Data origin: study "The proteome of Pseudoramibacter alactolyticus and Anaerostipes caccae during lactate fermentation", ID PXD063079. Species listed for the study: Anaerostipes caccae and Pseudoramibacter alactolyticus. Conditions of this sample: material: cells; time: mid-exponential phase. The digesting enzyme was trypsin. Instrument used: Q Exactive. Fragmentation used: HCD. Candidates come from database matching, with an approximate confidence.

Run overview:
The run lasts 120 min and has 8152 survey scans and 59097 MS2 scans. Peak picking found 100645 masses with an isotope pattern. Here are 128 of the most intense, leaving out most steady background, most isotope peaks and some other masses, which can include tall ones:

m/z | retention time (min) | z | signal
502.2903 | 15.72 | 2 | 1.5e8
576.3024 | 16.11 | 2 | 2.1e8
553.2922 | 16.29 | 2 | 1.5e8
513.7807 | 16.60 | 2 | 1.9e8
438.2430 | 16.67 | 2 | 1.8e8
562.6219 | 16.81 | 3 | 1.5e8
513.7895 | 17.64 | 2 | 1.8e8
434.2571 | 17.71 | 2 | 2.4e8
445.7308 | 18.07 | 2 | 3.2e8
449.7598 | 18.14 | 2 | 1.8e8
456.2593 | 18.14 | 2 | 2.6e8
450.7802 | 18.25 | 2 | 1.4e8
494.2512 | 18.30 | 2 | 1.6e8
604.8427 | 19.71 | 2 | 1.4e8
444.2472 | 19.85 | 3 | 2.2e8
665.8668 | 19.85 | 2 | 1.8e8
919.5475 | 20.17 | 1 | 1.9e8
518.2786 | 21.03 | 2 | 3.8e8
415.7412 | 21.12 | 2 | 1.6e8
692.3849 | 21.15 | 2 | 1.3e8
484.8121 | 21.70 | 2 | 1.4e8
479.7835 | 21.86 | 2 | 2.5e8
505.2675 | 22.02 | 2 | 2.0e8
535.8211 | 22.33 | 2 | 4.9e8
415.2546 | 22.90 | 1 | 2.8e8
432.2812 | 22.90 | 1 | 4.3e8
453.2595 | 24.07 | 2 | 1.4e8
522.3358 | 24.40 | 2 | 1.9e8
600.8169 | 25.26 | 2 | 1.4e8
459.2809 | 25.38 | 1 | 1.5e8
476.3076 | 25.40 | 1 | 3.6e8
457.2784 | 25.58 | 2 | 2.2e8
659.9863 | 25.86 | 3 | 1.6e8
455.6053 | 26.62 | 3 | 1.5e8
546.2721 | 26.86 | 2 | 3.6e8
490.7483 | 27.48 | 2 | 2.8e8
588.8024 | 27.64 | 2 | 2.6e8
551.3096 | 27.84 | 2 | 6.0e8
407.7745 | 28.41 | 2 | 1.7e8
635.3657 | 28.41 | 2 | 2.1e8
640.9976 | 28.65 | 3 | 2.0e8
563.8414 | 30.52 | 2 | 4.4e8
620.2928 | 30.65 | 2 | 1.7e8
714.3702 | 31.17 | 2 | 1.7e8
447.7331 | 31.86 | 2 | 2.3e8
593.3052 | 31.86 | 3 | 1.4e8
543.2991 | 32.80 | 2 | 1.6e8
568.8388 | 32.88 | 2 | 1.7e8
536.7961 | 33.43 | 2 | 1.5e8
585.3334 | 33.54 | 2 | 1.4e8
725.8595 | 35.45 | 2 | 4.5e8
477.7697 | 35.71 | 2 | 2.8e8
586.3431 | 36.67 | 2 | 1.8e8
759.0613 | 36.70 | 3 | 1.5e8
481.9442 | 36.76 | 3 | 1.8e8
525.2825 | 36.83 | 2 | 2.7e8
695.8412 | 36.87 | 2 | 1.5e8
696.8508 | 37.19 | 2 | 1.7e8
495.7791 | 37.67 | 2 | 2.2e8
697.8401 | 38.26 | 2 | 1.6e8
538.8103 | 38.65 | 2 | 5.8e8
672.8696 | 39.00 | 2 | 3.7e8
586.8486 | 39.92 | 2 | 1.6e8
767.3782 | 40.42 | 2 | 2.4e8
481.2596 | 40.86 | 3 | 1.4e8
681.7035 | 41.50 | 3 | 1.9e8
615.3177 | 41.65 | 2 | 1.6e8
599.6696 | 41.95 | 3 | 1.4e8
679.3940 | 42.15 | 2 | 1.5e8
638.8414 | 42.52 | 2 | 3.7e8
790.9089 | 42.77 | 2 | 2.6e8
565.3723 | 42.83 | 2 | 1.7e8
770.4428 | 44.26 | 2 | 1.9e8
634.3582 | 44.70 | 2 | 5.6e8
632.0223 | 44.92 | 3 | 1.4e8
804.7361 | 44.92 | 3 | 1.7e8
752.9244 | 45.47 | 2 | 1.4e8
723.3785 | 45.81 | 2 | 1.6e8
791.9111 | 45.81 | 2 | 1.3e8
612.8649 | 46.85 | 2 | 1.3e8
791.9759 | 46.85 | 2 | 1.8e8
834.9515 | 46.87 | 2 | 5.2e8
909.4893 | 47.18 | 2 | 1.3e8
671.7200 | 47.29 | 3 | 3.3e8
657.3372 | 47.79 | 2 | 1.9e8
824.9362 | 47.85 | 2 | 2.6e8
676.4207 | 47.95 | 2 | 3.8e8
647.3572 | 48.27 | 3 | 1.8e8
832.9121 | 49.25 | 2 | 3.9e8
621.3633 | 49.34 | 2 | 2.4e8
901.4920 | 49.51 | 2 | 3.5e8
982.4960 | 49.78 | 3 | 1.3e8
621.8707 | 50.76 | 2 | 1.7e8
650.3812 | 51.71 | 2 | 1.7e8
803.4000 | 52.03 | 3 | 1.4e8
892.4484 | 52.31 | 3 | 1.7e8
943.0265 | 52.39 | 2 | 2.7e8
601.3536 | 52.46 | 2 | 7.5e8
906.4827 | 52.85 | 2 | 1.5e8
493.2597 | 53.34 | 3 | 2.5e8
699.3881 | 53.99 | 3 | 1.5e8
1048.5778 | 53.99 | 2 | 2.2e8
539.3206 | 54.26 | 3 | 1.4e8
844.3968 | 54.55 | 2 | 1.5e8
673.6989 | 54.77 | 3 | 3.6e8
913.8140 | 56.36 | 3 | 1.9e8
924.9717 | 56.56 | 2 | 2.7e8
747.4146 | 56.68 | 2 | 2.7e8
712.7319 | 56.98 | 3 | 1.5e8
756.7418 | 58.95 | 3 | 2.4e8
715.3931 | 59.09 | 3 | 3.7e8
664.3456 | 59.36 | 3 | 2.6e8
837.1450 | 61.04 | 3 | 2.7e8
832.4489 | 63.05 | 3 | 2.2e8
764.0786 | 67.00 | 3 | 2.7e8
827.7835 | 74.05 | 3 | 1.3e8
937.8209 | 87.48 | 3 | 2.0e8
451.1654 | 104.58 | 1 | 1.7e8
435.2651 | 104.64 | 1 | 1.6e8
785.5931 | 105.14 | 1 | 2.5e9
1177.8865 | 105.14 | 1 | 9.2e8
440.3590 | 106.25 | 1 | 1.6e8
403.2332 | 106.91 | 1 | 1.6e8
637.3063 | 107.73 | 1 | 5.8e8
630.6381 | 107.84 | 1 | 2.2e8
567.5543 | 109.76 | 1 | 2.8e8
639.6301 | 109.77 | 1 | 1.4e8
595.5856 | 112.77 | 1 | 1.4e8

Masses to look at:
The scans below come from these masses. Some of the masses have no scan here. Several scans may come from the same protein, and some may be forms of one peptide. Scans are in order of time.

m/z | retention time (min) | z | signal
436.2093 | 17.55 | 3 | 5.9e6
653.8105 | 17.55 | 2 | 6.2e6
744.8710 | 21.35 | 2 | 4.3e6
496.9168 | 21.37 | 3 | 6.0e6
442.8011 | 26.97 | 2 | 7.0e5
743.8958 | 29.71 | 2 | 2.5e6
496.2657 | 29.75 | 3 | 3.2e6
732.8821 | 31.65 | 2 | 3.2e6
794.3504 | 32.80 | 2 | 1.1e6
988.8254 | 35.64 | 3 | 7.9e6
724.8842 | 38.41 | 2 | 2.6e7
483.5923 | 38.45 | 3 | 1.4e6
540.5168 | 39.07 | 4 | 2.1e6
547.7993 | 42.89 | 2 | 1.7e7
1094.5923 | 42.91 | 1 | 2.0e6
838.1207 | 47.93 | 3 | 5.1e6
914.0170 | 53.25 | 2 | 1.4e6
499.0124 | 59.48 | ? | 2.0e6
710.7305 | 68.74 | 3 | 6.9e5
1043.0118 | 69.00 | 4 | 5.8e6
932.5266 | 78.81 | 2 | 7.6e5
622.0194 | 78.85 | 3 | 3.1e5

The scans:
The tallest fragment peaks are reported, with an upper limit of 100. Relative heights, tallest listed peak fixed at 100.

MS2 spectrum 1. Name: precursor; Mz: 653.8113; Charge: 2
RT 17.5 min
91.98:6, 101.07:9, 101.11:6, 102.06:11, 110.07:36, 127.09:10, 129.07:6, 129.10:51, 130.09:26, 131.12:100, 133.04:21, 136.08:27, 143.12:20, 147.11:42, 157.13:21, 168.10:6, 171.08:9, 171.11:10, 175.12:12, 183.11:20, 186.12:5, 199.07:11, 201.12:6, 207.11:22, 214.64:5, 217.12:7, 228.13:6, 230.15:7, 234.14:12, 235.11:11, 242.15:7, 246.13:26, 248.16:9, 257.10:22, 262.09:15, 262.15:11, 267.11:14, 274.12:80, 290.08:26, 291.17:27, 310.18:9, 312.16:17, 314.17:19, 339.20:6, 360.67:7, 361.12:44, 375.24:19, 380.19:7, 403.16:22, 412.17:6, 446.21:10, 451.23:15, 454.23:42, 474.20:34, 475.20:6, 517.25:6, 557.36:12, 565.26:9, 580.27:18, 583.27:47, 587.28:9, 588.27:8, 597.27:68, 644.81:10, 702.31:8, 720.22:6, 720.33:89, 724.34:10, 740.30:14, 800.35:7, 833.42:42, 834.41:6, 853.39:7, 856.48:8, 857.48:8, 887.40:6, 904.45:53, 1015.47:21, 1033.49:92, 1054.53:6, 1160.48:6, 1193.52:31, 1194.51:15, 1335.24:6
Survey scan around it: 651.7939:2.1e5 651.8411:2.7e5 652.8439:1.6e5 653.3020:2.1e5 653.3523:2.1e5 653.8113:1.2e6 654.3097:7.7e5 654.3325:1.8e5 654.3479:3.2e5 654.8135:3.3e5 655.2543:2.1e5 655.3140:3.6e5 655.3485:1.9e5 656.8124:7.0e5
What each peak is: 101.11 = imm. K | 102.06 = imm. E | 110.07 = imm. H | 129.10 = y1-H2O | 130.09 = y1-NH3 | 133.04 = imm. C(cam) | 136.08 = imm. Y | 147.11 = y1 | 217.12 = y2-NH3 | 234.14 = y2 | 246.13 = a2 | 262.09 = internal-C[Carbamidomethyl]E-CO | 267.11 = internal-HE | 274.12 = b2 | 290.08 = internal-C[Carbamidomethyl]E | 291.17 = y3 | 314.17 = internal-EAI | 360.67 = y6^2 | 361.12 = internal-C[Carbamidomethyl]EA | 380.19 = internal-IHE | 403.16 = b3 | 446.21 = a4 | 451.23 = internal-EAIH | 454.23 = y4 | 474.20 = b4 | 517.25 = y9^2 | 565.26 = y5-H2O | 583.27 = y5 | 587.28 = b5 | 588.27 = y10-H2O^2 | 597.27 = y10^2 | 644.81 = precursor-H2O^2 | 702.31 = y6-H2O | 720.33 = y6 | 724.34 = b6 | 833.42 = y7 | 853.39 = b7 | 904.45 = y8 | 1015.47 = y9-H2O | 1033.49 = y9 | 1193.52 = y10
Best match: LC[Carbamidomethyl]EAIHEYGSK (very strong)

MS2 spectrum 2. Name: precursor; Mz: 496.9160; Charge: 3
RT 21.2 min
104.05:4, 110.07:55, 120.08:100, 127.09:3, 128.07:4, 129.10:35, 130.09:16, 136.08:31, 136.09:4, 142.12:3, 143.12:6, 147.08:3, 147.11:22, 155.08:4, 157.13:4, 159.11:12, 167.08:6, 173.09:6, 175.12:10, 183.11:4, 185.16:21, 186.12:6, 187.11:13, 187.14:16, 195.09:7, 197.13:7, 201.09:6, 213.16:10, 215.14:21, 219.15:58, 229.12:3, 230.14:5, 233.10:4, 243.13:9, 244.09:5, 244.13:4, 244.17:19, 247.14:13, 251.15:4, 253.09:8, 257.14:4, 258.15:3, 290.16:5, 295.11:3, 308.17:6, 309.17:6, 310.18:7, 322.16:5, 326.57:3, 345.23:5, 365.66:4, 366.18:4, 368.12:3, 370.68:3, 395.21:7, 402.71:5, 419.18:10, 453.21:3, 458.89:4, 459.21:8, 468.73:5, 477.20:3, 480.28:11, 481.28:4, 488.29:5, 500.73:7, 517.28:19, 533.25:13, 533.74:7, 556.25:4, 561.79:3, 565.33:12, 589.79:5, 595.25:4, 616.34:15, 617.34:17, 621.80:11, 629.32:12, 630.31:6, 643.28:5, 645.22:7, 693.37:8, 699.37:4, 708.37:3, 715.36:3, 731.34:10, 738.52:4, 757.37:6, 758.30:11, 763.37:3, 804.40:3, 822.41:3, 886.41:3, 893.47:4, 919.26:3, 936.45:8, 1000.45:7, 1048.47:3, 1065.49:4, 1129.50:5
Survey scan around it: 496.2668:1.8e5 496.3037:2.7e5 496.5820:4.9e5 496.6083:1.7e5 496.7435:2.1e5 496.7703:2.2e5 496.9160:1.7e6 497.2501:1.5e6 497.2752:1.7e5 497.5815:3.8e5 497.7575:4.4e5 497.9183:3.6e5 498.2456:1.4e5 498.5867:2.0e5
What each peak is: 110.07 = imm. H | 129.10 = y1-H2O | 130.09 = y1-NH3 | 136.08 = imm. Y | 147.08 = y2-NH3^2 | 147.11 = y1 | 229.12 = b2 | 308.17 = internal-IHG | 309.17 = y5^2 | 310.18 = y2 | 366.18 = b3 | 368.12 = internal-DHD | 458.89 = y11^3 | 480.28 = y4 | 533.25 = b9^2 | 561.79 = y9^2 | 589.79 = b10^2 | 595.25 = b5 | 617.34 = y5 | 621.80 = y10-NH3^2 | 630.31 = y10^2 | 758.30 = b6 | 1065.49 = b9
Best match: IDHDNYIHGLYK at M+1 (very strong)

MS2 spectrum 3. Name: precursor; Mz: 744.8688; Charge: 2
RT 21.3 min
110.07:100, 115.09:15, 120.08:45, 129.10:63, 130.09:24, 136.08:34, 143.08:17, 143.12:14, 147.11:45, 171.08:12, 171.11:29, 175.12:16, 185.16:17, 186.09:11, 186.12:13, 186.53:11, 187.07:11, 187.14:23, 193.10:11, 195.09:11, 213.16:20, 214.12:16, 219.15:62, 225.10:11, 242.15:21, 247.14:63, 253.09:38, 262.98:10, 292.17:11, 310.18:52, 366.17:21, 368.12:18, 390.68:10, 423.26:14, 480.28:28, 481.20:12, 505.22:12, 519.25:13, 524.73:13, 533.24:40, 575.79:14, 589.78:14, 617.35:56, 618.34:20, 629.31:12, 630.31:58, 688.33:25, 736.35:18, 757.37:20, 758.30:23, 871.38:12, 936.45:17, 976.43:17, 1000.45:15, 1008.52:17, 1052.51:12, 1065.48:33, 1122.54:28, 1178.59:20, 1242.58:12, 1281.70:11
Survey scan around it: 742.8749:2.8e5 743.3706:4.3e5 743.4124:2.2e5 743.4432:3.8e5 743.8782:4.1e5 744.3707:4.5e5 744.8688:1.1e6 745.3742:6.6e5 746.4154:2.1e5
What each peak is: 110.07 = imm. H | 129.10 = y1-H2O | 130.09 = y1-NH3 | 136.08 = imm. Y | 143.12 = internal-GL-CO | 147.11 = y1 | 171.11 = internal-GL | 195.09 = internal-HG | 225.10 = internal-DH-CO | 253.09 = internal-DH | 292.17 = y2-H2O | 310.18 = y2 | 366.17 = b3 | 368.12 = internal-DHD | 423.26 = y3 | 480.28 = y4 | 481.20 = b4 | 524.73 = b9-NH3^2 | 533.24 = b9^2 | 589.78 = b10^2 | 617.35 = y5 | 630.31 = y10^2 | 758.30 = b6 | 871.38 = b7 | 1065.48 = b9 | 1242.58 = y10-NH3
Best match: IDHDNYIHGLYK at M+1 (very strong)

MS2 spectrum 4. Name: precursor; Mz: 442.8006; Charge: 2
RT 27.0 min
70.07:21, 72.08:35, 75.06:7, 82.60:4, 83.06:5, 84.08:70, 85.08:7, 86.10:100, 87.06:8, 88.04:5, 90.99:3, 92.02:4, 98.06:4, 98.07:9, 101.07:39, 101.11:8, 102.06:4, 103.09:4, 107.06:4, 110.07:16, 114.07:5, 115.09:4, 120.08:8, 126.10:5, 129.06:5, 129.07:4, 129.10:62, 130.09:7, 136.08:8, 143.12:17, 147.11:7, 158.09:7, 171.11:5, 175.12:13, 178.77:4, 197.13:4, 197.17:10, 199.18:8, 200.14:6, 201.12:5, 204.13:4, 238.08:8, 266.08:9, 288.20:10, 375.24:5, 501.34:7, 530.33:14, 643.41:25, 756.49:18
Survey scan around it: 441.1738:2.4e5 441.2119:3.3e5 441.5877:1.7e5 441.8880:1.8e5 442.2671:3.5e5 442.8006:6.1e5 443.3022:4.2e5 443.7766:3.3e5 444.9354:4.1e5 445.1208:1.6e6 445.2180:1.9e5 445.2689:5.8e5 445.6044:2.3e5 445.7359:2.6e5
What each peak is: 84.08 = imm. K-NH3 | 86.10 = imm. L/I | 101.11 = a1 | 102.06 = imm. E | 158.09 = y1-NH3 | 175.12 = y1 | 288.20 = y2 | 530.33 = y4 | 643.41 = y5 | 756.49 = y6
Best match: KLILELR (very strong)

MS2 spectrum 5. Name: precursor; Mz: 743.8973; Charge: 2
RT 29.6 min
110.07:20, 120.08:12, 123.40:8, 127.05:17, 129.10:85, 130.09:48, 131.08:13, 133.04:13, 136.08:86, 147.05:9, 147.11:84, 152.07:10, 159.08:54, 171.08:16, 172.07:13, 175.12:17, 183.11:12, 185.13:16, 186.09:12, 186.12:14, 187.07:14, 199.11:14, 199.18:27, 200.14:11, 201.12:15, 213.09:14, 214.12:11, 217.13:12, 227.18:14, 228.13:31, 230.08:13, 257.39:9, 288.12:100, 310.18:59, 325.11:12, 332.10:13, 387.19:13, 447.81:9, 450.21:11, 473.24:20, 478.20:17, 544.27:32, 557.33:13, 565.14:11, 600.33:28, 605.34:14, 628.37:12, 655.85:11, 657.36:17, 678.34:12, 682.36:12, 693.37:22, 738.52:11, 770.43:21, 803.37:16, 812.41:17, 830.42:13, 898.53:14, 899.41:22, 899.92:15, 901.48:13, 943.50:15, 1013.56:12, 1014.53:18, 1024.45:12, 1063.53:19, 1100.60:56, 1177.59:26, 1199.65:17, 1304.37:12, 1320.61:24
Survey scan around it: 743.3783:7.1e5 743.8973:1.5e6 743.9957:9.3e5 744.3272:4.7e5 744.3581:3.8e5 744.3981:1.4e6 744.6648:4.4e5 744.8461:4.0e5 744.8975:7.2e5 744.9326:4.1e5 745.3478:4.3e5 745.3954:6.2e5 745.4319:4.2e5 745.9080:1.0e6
What each peak is: 129.10 = y1-H2O | 130.09 = y1-NH3 | 131.08 = a2 | 136.08 = imm. Y | 147.11 = y1 | 159.08 = b2 | 187.07 = internal-GE | 199.18 = internal-LI-CO | 227.18 = internal-LI | 288.12 = b3 | 310.18 = y2 | 387.19 = b4 | 473.24 = y3 | 544.27 = y4 | 600.33 = y10^2 | 655.85 = y11-H2O^2 | 657.36 = y5 | 693.37 = y12^2 | 770.43 = y6 | 812.41 = b8-H2O | 830.42 = b8 | 898.53 = y7 | 943.50 = b9 | 1013.56 = y8 | 1014.53 = b10 | 1100.60 = y9 | 1177.59 = b11 | 1199.65 = y10
Best match: TGEVSDKLIAYYK (very strong)

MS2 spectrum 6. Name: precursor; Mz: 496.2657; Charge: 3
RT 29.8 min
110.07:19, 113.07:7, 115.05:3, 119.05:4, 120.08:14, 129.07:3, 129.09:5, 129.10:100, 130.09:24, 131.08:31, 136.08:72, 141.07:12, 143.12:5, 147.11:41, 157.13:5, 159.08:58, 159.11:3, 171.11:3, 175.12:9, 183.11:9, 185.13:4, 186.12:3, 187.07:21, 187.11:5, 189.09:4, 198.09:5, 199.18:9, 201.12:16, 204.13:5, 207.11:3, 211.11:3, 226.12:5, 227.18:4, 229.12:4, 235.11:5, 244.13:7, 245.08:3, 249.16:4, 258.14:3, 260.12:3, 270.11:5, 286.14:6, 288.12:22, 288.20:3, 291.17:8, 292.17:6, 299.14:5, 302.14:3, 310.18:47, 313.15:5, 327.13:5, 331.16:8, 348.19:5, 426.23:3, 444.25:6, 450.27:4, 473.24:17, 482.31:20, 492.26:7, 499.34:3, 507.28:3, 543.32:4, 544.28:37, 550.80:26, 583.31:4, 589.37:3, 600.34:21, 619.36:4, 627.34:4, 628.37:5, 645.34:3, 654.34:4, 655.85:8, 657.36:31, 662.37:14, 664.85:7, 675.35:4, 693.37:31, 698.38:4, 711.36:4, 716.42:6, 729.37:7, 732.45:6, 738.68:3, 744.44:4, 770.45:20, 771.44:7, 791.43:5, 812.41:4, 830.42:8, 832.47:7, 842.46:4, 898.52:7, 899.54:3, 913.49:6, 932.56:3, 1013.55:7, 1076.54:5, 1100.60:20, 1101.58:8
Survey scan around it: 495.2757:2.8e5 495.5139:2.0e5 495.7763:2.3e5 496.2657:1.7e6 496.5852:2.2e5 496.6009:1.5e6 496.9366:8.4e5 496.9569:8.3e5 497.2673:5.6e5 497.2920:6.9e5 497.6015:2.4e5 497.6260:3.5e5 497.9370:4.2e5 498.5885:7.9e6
Same neutral mass as scan 5, in a different charge state and at about the same time. Shared peaks include scan 5's y2, y3, y4, y5, y6, y9, y10^2 and y12^2.
What each peak is: 129.10 = y1-H2O | 130.09 = y1-NH3 | 131.08 = a2 | 136.08 = imm. Y | 141.07 = b2-H2O | 147.11 = y1 | 157.13 = internal-IA-CO | 159.08 = b2 | 159.11 = internal-VS-CO | 185.13 = internal-IA | 187.07 = internal-GE | 187.11 = internal-VS | 199.18 = internal-LI-CO | 201.12 = internal-EV-CO | 207.11 = internal-AY-CO | 211.11 = internal-EV-H2O | 227.18 = internal-LI | 229.12 = internal-EV | 235.11 = internal-AY | 244.13 = internal-DK | 260.12 = a3 | 270.11 = b3-H2O | 286.14 = internal-GEV | 288.12 = b3 | 292.17 = y2-H2O | 299.14 = internal-YY-CO | 302.14 = internal-VSD | 310.18 = y2 | 313.15 = internal-SDK-H2O | 327.13 = internal-YY | 331.16 = internal-SDK | 348.19 = internal-IAY | 444.25 = internal-SDKL | 473.24 = y3 | 507.28 = y8^2 | 544.28 = y4 | 550.80 = y9^2 | 600.34 = y10^2 | 655.85 = y11-H2O^2 | 657.36 = y5 | 664.85 = y11^2 | 693.37 = y12^2 | 770.45 = y6 | 812.41 = b8-H2O | 830.42 = b8 | 1100.60 = y9
Best match: TGEVSDKLIAYYK (very strong)

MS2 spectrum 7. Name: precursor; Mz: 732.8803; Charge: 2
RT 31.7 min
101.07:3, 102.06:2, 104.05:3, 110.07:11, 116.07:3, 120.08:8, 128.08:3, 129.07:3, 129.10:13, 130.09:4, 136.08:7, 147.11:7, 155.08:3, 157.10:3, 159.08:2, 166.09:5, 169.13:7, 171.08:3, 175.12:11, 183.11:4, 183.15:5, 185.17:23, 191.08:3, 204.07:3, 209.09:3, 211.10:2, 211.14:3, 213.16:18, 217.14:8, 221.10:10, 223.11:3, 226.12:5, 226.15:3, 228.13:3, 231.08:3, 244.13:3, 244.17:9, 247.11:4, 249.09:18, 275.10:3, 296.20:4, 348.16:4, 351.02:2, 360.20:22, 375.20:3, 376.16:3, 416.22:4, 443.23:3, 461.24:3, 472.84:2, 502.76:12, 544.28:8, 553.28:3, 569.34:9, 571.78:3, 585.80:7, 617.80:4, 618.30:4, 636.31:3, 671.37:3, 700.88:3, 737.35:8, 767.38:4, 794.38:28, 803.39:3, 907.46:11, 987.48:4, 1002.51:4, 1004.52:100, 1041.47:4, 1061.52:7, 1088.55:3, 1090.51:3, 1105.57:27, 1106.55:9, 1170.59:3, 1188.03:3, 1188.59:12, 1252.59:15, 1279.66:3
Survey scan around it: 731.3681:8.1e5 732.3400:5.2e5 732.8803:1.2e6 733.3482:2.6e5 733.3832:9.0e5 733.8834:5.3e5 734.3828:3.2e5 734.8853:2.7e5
What each peak is: 102.06 = imm. E | 104.05 = imm. M | 120.08 = imm. F | 159.08 = internal-GT | 175.12 = y1 | 183.15 = internal-PI-CO | 185.17 = a2 | 211.14 = internal-PI | 213.16 = b2 | 221.10 = internal-M[Oxidation]T-CO | 231.08 = internal-M[Oxidation]T-H2O | 247.11 = internal-VM[Oxidation] | 249.09 = internal-M[Oxidation]T | 296.20 = b3-CH4SO | 348.16 = internal-VM[Oxidation]T | 360.20 = b3 | 375.20 = y3 | 443.23 = b4-H2O | 461.24 = b4 | 502.76 = y9^2 | 544.28 = y10-H2O^2 | 553.28 = y10^2 | 617.80 = y11-H2O^2 | 618.30 = y5-H2O | 636.31 = y5 | 700.88 = precursor-CH4SO^2 | 737.35 = y6 | 794.38 = y7 | 907.46 = y8 | 987.48 = y9-NH3 | 1004.52 = y9 | 1088.55 = y10-NH3 | 1105.57 = y10 | 1188.59 = y11-CH4SO | 1252.59 = y11
Best match: IVM[Oxidation]TPIGTNFAER (very strong)

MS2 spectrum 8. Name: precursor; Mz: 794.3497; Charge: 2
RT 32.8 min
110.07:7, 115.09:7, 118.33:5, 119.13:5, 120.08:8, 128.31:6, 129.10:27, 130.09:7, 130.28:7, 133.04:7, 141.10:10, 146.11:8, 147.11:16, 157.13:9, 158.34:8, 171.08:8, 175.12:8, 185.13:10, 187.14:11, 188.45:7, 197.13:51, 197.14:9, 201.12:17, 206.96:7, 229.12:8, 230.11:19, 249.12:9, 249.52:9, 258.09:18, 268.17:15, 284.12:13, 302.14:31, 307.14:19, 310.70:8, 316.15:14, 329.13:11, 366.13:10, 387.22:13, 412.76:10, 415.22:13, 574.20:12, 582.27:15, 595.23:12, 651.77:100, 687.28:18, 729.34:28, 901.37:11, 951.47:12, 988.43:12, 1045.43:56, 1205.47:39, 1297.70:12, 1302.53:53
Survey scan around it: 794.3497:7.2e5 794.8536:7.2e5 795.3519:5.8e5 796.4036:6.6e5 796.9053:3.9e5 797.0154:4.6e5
What each peak is: 120.08 = imm. F | 129.10 = y1-H2O | 130.09 = y1-NH3 | 133.04 = imm. C(cam) | 147.11 = y1 | 187.14 = a2 | 197.13 = b2-H2O | 258.09 = internal-PC[Carbamidomethyl] | 268.17 = b3-H2O | 307.14 = y2 | 574.20 = internal-PC[Carbamidomethyl]GSGD | 582.27 = y4 | 651.77 = y11^2 | 687.28 = y12^2 | 729.34 = y5 | 901.37 = y7 | 988.43 = y8 | 1045.43 = y9 | 1205.47 = y10 | 1302.53 = y11
Best match: LTAPC[Carbamidomethyl]GSGDFFQC[Carbamidomethyl]K (very strong)

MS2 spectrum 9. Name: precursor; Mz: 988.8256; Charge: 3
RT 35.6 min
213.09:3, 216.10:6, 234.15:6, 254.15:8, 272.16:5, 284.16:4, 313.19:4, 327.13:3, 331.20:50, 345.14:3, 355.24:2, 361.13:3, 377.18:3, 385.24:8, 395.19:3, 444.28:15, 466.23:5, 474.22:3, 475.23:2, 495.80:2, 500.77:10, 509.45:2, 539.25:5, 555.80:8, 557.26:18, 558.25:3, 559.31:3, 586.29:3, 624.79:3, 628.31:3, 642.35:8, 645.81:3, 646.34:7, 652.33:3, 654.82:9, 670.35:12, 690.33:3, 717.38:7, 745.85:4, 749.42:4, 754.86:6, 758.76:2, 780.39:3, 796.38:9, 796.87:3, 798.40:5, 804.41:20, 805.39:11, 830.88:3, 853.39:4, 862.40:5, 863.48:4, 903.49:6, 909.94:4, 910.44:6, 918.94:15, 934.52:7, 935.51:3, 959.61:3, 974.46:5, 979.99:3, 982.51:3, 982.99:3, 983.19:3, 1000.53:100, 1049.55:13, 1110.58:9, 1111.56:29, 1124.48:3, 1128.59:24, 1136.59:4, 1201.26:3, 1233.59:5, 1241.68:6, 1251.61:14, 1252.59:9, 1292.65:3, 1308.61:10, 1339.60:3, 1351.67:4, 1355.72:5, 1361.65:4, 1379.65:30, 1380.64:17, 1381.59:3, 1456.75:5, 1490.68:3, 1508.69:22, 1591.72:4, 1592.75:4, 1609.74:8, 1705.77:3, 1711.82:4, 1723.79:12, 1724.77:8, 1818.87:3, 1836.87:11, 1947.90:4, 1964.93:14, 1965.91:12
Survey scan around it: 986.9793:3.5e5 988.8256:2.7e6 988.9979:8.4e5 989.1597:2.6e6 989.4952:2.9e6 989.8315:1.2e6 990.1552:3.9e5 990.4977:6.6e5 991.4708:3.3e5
What each peak is: 216.10 = internal-TN | 234.15 = y2 | 254.15 = b3-H2O | 272.16 = b3 | 284.16 = internal-PVS | 313.19 = y3-H2O | 327.13 = internal-ETN-H2O | 331.20 = y3 | 345.14 = internal-ETN | 361.13 = internal-SASD | 385.24 = b4 | 444.28 = y4 | 500.77 = y10^2 | 555.80 = y11-H2O^2 | 557.26 = internal-PVSASD | 559.31 = y5 | 645.81 = b14-H2O^2 | 646.34 = y6 | 654.82 = b14^2 | 690.33 = b15^2 | 717.38 = y7 | 745.85 = b16-H2O^2 | 749.42 = b7 | 754.86 = b16^2 | 796.38 = b17-H2O^2 | 796.87 = b17-NH3^2 | 804.41 = y8 | 805.39 = b17^2 | 853.39 = b18-H2O^2 | 862.40 = b18^2 | 863.48 = b9 | 903.49 = y9 | 909.94 = b19-H2O^2 | 910.44 = b19-NH3^2 | 918.94 = b19^2 | 934.52 = b10 | 974.46 = b20-NH3^2 | 982.51 = y10-H2O | 982.99 = b20^2 | 1000.53 = y10 | 1049.55 = b11 | 1110.58 = y11-H2O | 1111.56 = y11-NH3 | 1128.59 = y11 | 1233.59 = b13-H2O | 1241.68 = y12 | 1251.61 = b13 | 1252.59 = b26-NH3^2 | 1308.61 = b14 | 1351.67 = a15 | 1355.72 = y13 | 1361.65 = b15-H2O | 1379.65 = b15 | 1456.75 = y14 | 1490.68 = b16-H2O | 1508.69 = b16 | 1591.72 = b17-H2O | 1592.75 = b17-NH3 | 1609.74 = b17 | 1705.77 = b18-H2O | 1723.79 = b18 | 1818.87 = b19-H2O | 1836.87 = b19 | 1947.90 = b20-NH3 | 1964.93 = b20
Best match: ASILLNHGGADSDGAETNIQPVSASDIPSK (very strong)

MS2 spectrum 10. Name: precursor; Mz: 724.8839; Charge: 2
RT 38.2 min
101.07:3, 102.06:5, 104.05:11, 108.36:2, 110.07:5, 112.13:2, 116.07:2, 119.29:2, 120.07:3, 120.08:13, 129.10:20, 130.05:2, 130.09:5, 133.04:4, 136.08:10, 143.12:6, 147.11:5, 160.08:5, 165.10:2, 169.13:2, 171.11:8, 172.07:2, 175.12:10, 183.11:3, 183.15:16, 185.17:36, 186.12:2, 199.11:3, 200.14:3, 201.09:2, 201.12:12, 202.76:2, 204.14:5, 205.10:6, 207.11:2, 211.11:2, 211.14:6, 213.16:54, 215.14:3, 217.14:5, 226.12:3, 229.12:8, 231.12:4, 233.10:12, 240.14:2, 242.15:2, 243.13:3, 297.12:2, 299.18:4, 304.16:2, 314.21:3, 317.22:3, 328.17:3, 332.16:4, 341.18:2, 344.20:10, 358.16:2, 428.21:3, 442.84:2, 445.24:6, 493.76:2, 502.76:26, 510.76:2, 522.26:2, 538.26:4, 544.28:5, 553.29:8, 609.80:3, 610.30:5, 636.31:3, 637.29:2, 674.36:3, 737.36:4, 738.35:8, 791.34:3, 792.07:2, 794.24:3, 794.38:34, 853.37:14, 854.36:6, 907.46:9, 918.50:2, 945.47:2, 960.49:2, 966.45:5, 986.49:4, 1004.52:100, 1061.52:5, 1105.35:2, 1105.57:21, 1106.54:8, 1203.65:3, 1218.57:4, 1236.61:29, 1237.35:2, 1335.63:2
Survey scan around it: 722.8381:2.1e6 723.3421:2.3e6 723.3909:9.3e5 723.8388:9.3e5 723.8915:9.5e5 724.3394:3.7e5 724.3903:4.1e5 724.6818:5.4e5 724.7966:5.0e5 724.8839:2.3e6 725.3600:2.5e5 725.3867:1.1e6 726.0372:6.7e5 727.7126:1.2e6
Relative to scan 7, the neutral mass is about 15.99 Da lighter. The peaks in common include scan 7's y5, y6, y7, y8, y9, y9^2, y10 and y10^2. Moved by the same mass: scan 7's b3 to 344.20, b4 to 445.24, y11 to 1236.61.
What each peak is: 102.06 = imm. E | 104.05 = imm. M | 120.08 = imm. F | 143.12 = internal-IG-CO | 171.11 = internal-IG | 175.12 = y1 | 183.15 = internal-PI-CO | 185.17 = a2 | 199.11 = internal-TP | 201.09 = internal-AE | 205.10 = internal-MT-CO | 211.14 = internal-PI | 213.16 = b2 | 231.12 = internal-VM | 233.10 = internal-MT | 304.16 = y2 | 332.16 = internal-VMT | 344.20 = b3 | 445.24 = b4 | 493.76 = y9-H2O^2 | 502.76 = y9^2 | 522.26 = y4 | 544.28 = y10-H2O^2 | 553.29 = y10^2 | 609.80 = y11-H2O^2 | 610.30 = y11-H2O^2+i | 636.31 = y5 | 737.36 = y6 | 794.38 = y7 | 907.46 = y8 | 1004.52 = y9 | 1105.57 = y10 | 1236.61 = y11
Best match: IVMTPIGTNFAER (very strong)

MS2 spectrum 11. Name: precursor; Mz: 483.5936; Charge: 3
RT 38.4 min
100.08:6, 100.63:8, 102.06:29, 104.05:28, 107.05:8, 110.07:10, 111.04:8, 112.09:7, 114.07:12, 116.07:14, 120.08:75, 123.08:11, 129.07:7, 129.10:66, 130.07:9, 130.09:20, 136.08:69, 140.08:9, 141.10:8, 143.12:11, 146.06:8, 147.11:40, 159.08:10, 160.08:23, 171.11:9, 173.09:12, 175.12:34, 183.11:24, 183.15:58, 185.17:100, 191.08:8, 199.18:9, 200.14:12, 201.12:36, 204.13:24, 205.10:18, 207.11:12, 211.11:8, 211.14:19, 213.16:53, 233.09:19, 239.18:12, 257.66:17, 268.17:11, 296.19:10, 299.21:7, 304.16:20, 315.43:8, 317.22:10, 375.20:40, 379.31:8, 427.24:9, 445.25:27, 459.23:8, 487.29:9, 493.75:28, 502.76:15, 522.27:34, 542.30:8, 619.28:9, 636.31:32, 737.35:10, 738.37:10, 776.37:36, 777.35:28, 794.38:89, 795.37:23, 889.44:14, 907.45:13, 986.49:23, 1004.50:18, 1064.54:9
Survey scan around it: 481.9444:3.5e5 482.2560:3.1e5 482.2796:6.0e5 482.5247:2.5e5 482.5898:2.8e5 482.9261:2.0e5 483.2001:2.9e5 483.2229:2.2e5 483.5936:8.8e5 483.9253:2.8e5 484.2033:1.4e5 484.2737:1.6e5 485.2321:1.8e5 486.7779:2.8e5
Same neutral mass as scan 10, in a different charge state and at about the same time. Shared peaks include scan 10's y2, y4, y5, y6, y7, y8, y9 and y9^2.
What each peak is: 102.06 = imm. E | 104.05 = imm. M | 112.09 = imm. R-NH3 | 120.08 = imm. F | 143.12 = internal-IG-CO | 159.08 = internal-GT | 171.11 = internal-IG | 175.12 = y1 | 183.15 = internal-PI-CO | 185.17 = a2 | 205.10 = internal-MT-CO | 211.14 = internal-PI | 213.16 = b2 | 233.09 = internal-MT | 268.17 = internal-PIG | 304.16 = y2 | 375.20 = y3 | 427.24 = b4-H2O | 445.25 = b4 | 493.75 = y9-H2O^2 | 502.76 = y9^2 | 522.27 = y4 | 542.30 = b5 | 619.28 = y5-NH3 | 636.31 = y5 | 737.35 = y6 | 776.37 = y7-H2O | 777.35 = y7-NH3 | 794.38 = y7 | 889.44 = y8-H2O | 907.45 = y8 | 1004.50 = y9
Best match: IVMTPIGTNFAER (very strong)

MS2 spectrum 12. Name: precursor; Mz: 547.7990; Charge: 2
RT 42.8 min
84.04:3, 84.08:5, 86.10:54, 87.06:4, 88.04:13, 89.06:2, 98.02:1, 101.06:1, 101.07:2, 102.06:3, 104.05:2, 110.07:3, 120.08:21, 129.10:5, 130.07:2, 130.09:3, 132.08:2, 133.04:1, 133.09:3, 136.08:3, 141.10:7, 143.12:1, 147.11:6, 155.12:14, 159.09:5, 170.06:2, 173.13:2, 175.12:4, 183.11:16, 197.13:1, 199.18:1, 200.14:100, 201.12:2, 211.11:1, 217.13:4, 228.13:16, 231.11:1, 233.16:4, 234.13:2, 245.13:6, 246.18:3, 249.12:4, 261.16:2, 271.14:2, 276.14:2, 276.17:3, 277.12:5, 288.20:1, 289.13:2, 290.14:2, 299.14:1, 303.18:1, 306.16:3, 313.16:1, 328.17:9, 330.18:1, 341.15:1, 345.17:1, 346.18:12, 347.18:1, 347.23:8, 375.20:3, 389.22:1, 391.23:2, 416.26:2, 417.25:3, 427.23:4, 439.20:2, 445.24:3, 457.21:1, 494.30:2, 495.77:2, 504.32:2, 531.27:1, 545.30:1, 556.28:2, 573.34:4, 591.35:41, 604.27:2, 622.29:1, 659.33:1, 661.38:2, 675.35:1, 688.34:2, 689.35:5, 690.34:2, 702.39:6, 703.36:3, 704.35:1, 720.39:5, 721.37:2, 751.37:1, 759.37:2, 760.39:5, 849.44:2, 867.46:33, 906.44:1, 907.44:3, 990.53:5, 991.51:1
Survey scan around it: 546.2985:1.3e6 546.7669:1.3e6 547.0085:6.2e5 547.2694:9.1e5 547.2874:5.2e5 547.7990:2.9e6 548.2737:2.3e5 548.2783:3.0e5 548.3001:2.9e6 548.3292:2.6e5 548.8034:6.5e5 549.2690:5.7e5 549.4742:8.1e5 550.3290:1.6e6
What each peak is: 84.04 = imm. E-H2O | 84.08 = imm. K-NH3 | 86.10 = imm. L/I | 87.06 = a1 | 102.06 = imm. E | 120.08 = imm. F | 129.10 = y1-H2O | 130.09 = y1-NH3 | 147.11 = y1 | 173.13 = internal-TV-CO | 183.11 = internal-TV-H2O | 200.14 = a2 | 201.12 = internal-TV | 211.11 = b2-NH3 | 217.13 = internal-PF-CO | 228.13 = b2 | 231.11 = internal-FT-H2O | 233.16 = internal-IF-CO | 245.13 = internal-PF | 246.18 = y2 | 249.12 = internal-FT | 261.16 = internal-IF | 277.12 = internal-FE | 328.17 = internal-PFT-H2O | 346.18 = internal-PFT | 347.23 = y3 | 375.20 = b3 | 445.24 = internal-PFTV | 494.30 = y4 | 573.34 = y5-H2O | 591.35 = y5 | 702.39 = y6-H2O | 720.39 = y6 | 849.44 = y7-H2O | 867.46 = y7
Best match: NIFEPFTVK (very strong)

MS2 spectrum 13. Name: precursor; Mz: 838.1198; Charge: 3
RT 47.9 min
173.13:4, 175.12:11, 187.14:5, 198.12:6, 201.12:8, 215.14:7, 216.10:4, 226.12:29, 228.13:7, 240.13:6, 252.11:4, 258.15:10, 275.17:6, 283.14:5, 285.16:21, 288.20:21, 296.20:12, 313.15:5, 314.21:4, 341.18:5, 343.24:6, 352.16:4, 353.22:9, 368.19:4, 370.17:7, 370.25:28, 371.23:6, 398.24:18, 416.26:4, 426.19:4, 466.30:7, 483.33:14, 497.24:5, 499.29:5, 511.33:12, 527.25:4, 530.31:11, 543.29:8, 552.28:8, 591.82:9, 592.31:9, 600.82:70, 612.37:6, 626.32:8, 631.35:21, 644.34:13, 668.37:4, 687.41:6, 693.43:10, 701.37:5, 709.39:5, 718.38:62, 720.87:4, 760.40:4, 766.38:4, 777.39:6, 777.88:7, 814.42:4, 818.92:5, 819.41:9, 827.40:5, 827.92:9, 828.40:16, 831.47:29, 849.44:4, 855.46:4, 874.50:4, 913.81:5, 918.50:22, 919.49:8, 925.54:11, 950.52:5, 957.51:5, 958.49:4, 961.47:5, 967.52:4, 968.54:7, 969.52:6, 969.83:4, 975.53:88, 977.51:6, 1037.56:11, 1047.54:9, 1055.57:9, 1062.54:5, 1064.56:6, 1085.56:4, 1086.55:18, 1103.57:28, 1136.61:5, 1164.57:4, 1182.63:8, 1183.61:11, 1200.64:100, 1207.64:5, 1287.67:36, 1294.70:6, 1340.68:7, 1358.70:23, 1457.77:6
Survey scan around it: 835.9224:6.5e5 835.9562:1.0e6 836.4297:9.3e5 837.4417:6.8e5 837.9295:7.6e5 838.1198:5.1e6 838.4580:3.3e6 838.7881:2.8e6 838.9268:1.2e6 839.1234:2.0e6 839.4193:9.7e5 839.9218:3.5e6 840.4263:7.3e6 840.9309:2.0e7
What each peak is: 173.13 = internal-TV-CO | 175.12 = y1 | 187.14 = internal-IT-CO | 198.12 = internal-PQ-CO | 201.12 = internal-TV | 215.14 = internal-IT | 216.10 = internal-TN | 226.12 = internal-PQ | 228.13 = b3 | 240.13 = internal-ASV-H2O | 258.15 = internal-ASV | 283.14 = internal-PQG | 285.16 = b4 | 288.20 = y2 | 296.20 = internal-ITV-H2O | 313.15 = internal-SPQ | 314.21 = internal-ITV | 370.17 = internal-SPQG | 370.25 = a5 | 398.24 = b5 | 416.26 = y3 | 511.33 = b6 | 530.31 = y4 | 543.29 = y10-H2O^2 | 591.82 = y11-H2O^2 | 592.31 = y11-NH3^2 | 600.82 = y11^2 | 612.37 = b7 | 631.35 = y5 | 644.34 = y12^2 | 693.43 = b8-H2O | 718.38 = y6 | 831.47 = y7 | 918.50 = y8 | 957.51 = y9-H2O | 958.49 = y9-NH3 | 968.54 = b11 | 975.53 = y9 | 1037.56 = b12-H2O | 1055.57 = b12 | 1086.55 = y10-NH3 | 1182.63 = y11-H2O | 1183.61 = y11-NH3 | 1200.64 = y11 | 1287.67 = y12 | 1294.70 = b15-H2O | 1358.70 = y13 | 1457.77 = y14
Best match: GGIGLITVEGASVASPQGSLSTNQLR (very strong)

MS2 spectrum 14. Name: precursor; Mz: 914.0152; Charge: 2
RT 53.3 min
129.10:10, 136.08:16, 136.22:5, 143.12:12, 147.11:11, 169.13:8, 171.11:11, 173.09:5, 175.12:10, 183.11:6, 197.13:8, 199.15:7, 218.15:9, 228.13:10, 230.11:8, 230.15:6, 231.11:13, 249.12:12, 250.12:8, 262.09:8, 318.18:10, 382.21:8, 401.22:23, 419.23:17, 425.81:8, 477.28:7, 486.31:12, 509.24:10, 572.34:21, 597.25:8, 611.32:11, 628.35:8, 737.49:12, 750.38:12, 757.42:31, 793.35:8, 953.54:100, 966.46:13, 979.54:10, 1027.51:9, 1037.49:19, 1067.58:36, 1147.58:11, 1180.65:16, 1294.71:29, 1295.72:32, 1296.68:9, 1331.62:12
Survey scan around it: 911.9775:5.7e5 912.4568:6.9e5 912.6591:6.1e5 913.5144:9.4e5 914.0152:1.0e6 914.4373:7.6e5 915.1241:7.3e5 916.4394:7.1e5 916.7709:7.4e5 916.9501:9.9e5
What each peak is: 129.10 = y1-H2O | 143.12 = a2 | 147.11 = y1 | 169.13 = internal-PV-CO | 171.11 = b2 | 197.13 = internal-PV | 218.15 = y2 | 228.13 = internal-IN | 231.11 = internal-FT-H2O | 249.12 = internal-FT | 318.18 = b3 | 382.21 = internal-PVGQ | 401.22 = b4-H2O | 419.23 = b4 | 477.28 = y10^2 | 572.34 = y6 | 628.35 = b6-H2O | 757.42 = y8 | 953.54 = y10 | 1067.58 = y11 | 1180.65 = y12 | 1294.71 = y13 | 1295.72 = y13+i
Best match: GIFTINLNPVGQSGPLAK at M+1 (very strong)

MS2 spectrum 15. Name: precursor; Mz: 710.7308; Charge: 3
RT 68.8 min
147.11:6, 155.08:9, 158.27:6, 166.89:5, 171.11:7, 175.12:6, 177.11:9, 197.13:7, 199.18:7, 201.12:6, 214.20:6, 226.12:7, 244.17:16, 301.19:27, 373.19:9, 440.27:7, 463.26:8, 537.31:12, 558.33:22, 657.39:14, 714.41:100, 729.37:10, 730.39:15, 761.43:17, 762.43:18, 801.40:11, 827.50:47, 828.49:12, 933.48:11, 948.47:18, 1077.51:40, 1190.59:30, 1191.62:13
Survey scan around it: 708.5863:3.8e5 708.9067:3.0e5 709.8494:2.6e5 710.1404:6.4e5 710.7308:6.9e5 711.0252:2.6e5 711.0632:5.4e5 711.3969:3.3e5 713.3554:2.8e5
What each peak is: 147.11 = y1 | 155.08 = internal-GP | 171.11 = internal-IG | 244.17 = y2 | 301.19 = y3 | 558.33 = y6 | 657.39 = y7 | 714.41 = y8 | 801.40 = b7 | 827.50 = y9 | 948.47 = b8 | 1077.51 = b9 | 1190.59 = b10
Best match: TKEELEAFELLIGVSGIGPK (very strong)

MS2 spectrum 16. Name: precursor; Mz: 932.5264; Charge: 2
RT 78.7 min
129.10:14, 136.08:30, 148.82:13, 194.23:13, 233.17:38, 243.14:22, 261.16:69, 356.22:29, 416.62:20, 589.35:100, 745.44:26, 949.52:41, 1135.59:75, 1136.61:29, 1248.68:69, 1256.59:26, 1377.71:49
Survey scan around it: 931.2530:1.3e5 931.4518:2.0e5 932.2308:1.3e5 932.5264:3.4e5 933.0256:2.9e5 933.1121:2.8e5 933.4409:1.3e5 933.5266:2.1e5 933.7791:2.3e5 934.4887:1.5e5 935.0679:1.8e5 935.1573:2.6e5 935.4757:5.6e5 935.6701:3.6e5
What each peak is: 233.17 = a2 | 243.14 = internal-LE | 261.16 = b2 | 356.22 = internal-ILE | 589.35 = y5 | 745.44 = y7 | 949.52 = y9 | 1135.59 = y11 | 1248.68 = y12 | 1377.71 = y13
Best match: LFILELGEGFGVPGLFR (strong)

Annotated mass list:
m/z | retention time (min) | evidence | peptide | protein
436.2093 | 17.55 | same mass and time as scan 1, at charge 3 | LC[Carbamidomethyl]EAIHEYGSK | Pyridine nucleotide-disulfide oxidoreductase (B0MDT8)
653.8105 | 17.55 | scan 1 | LC[Carbamidomethyl]EAIHEYGSK | Pyridine nucleotide-disulfide oxidoreductase (B0MDT8)
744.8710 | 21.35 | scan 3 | IDHDNYIHGLYK at M+1 | Pyridine nucleotide-disulfide oxidoreductase (B0MDT8)
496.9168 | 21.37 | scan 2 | IDHDNYIHGLYK at M+1 | Pyridine nucleotide-disulfide oxidoreductase (B0MDT8)
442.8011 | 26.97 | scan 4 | KLILELR | ruvA
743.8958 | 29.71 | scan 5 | TGEVSDKLIAYYK | Pyridine nucleotide-disulfide oxidoreductase (B0MDT8)
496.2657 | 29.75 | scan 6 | TGEVSDKLIAYYK | Pyridine nucleotide-disulfide oxidoreductase (B0MDT8)
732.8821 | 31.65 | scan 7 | IVM[Oxidation]TPIGTNFAER | Pyridine nucleotide-disulfide oxidoreductase (B0MDT8)
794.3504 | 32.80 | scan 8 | LTAPC[Carbamidomethyl]GSGDFFQC[Carbamidomethyl]K | Deacetylase sirtuin-type domain-containing protein (B0MA11)
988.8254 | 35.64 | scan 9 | ASILLNHGGADSDGAETNIQPVSASDIPSK | Pyridine nucleotide-disulfide oxidoreductase (B0MDT8)
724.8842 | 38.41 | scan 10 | IVMTPIGTNFAER | Pyridine nucleotide-disulfide oxidoreductase (B0MDT8)
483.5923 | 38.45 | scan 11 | IVMTPIGTNFAER | Pyridine nucleotide-disulfide oxidoreductase (B0MDT8)
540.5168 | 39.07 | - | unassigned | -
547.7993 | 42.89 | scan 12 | NIFEPFTVK | Pyridine nucleotide-disulfide oxidoreductase (B0MDT8)
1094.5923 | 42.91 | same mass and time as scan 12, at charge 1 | NIFEPFTVK | Pyridine nucleotide-disulfide oxidoreductase (B0MDT8)
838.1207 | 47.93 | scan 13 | GGIGLITVEGASVASPQGSLSTNQLR | Pyridine nucleotide-disulfide oxidoreductase (B0MDT8)
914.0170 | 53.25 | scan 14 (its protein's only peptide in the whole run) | GIFTINLNPVGQSGPLAK at M+1 | PTS system, glucitol/sorbitol-specific, IIBC component (B0MG80) (rests on one peptide)
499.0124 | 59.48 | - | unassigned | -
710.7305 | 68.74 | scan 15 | TKEELEAFELLIGVSGIGPK | ruvA
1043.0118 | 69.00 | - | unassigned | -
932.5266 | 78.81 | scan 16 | LFILELGEGFGVPGLFR | Deacetylase sirtuin-type domain-containing protein (B0MA11)
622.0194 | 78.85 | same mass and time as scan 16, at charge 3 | LFILELGEGFGVPGLFR | Deacetylase sirtuin-type domain-containing protein (B0MA11)

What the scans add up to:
- Scans 1, 2, 3, 5, 6, 7, 9, 10, 11, 12 and 13: 7 peptides of Pyridine nucleotide-disulfide oxidoreductase (ANACAC_01731, B0MDT8, Anaerostipes caccae). These scans cover residues 13-21, 29-54 and 59-137 of its 668 residues.
- Scans 4 and 15: 2 peptides of Holliday junction branch migration complex subunit RuvA (ruvA, B0M9Q8, Anaerostipes caccae). These scans cover residues 53-72 and 111-117 of its 187 residues.
- Scans 8 and 16: 2 peptides of Deacetylase sirtuin-type domain-containing protein (ANACAC_00384, B0MA11, Anaerostipes caccae). These scans cover residues 114-127 and 203-219 of its 267 residues.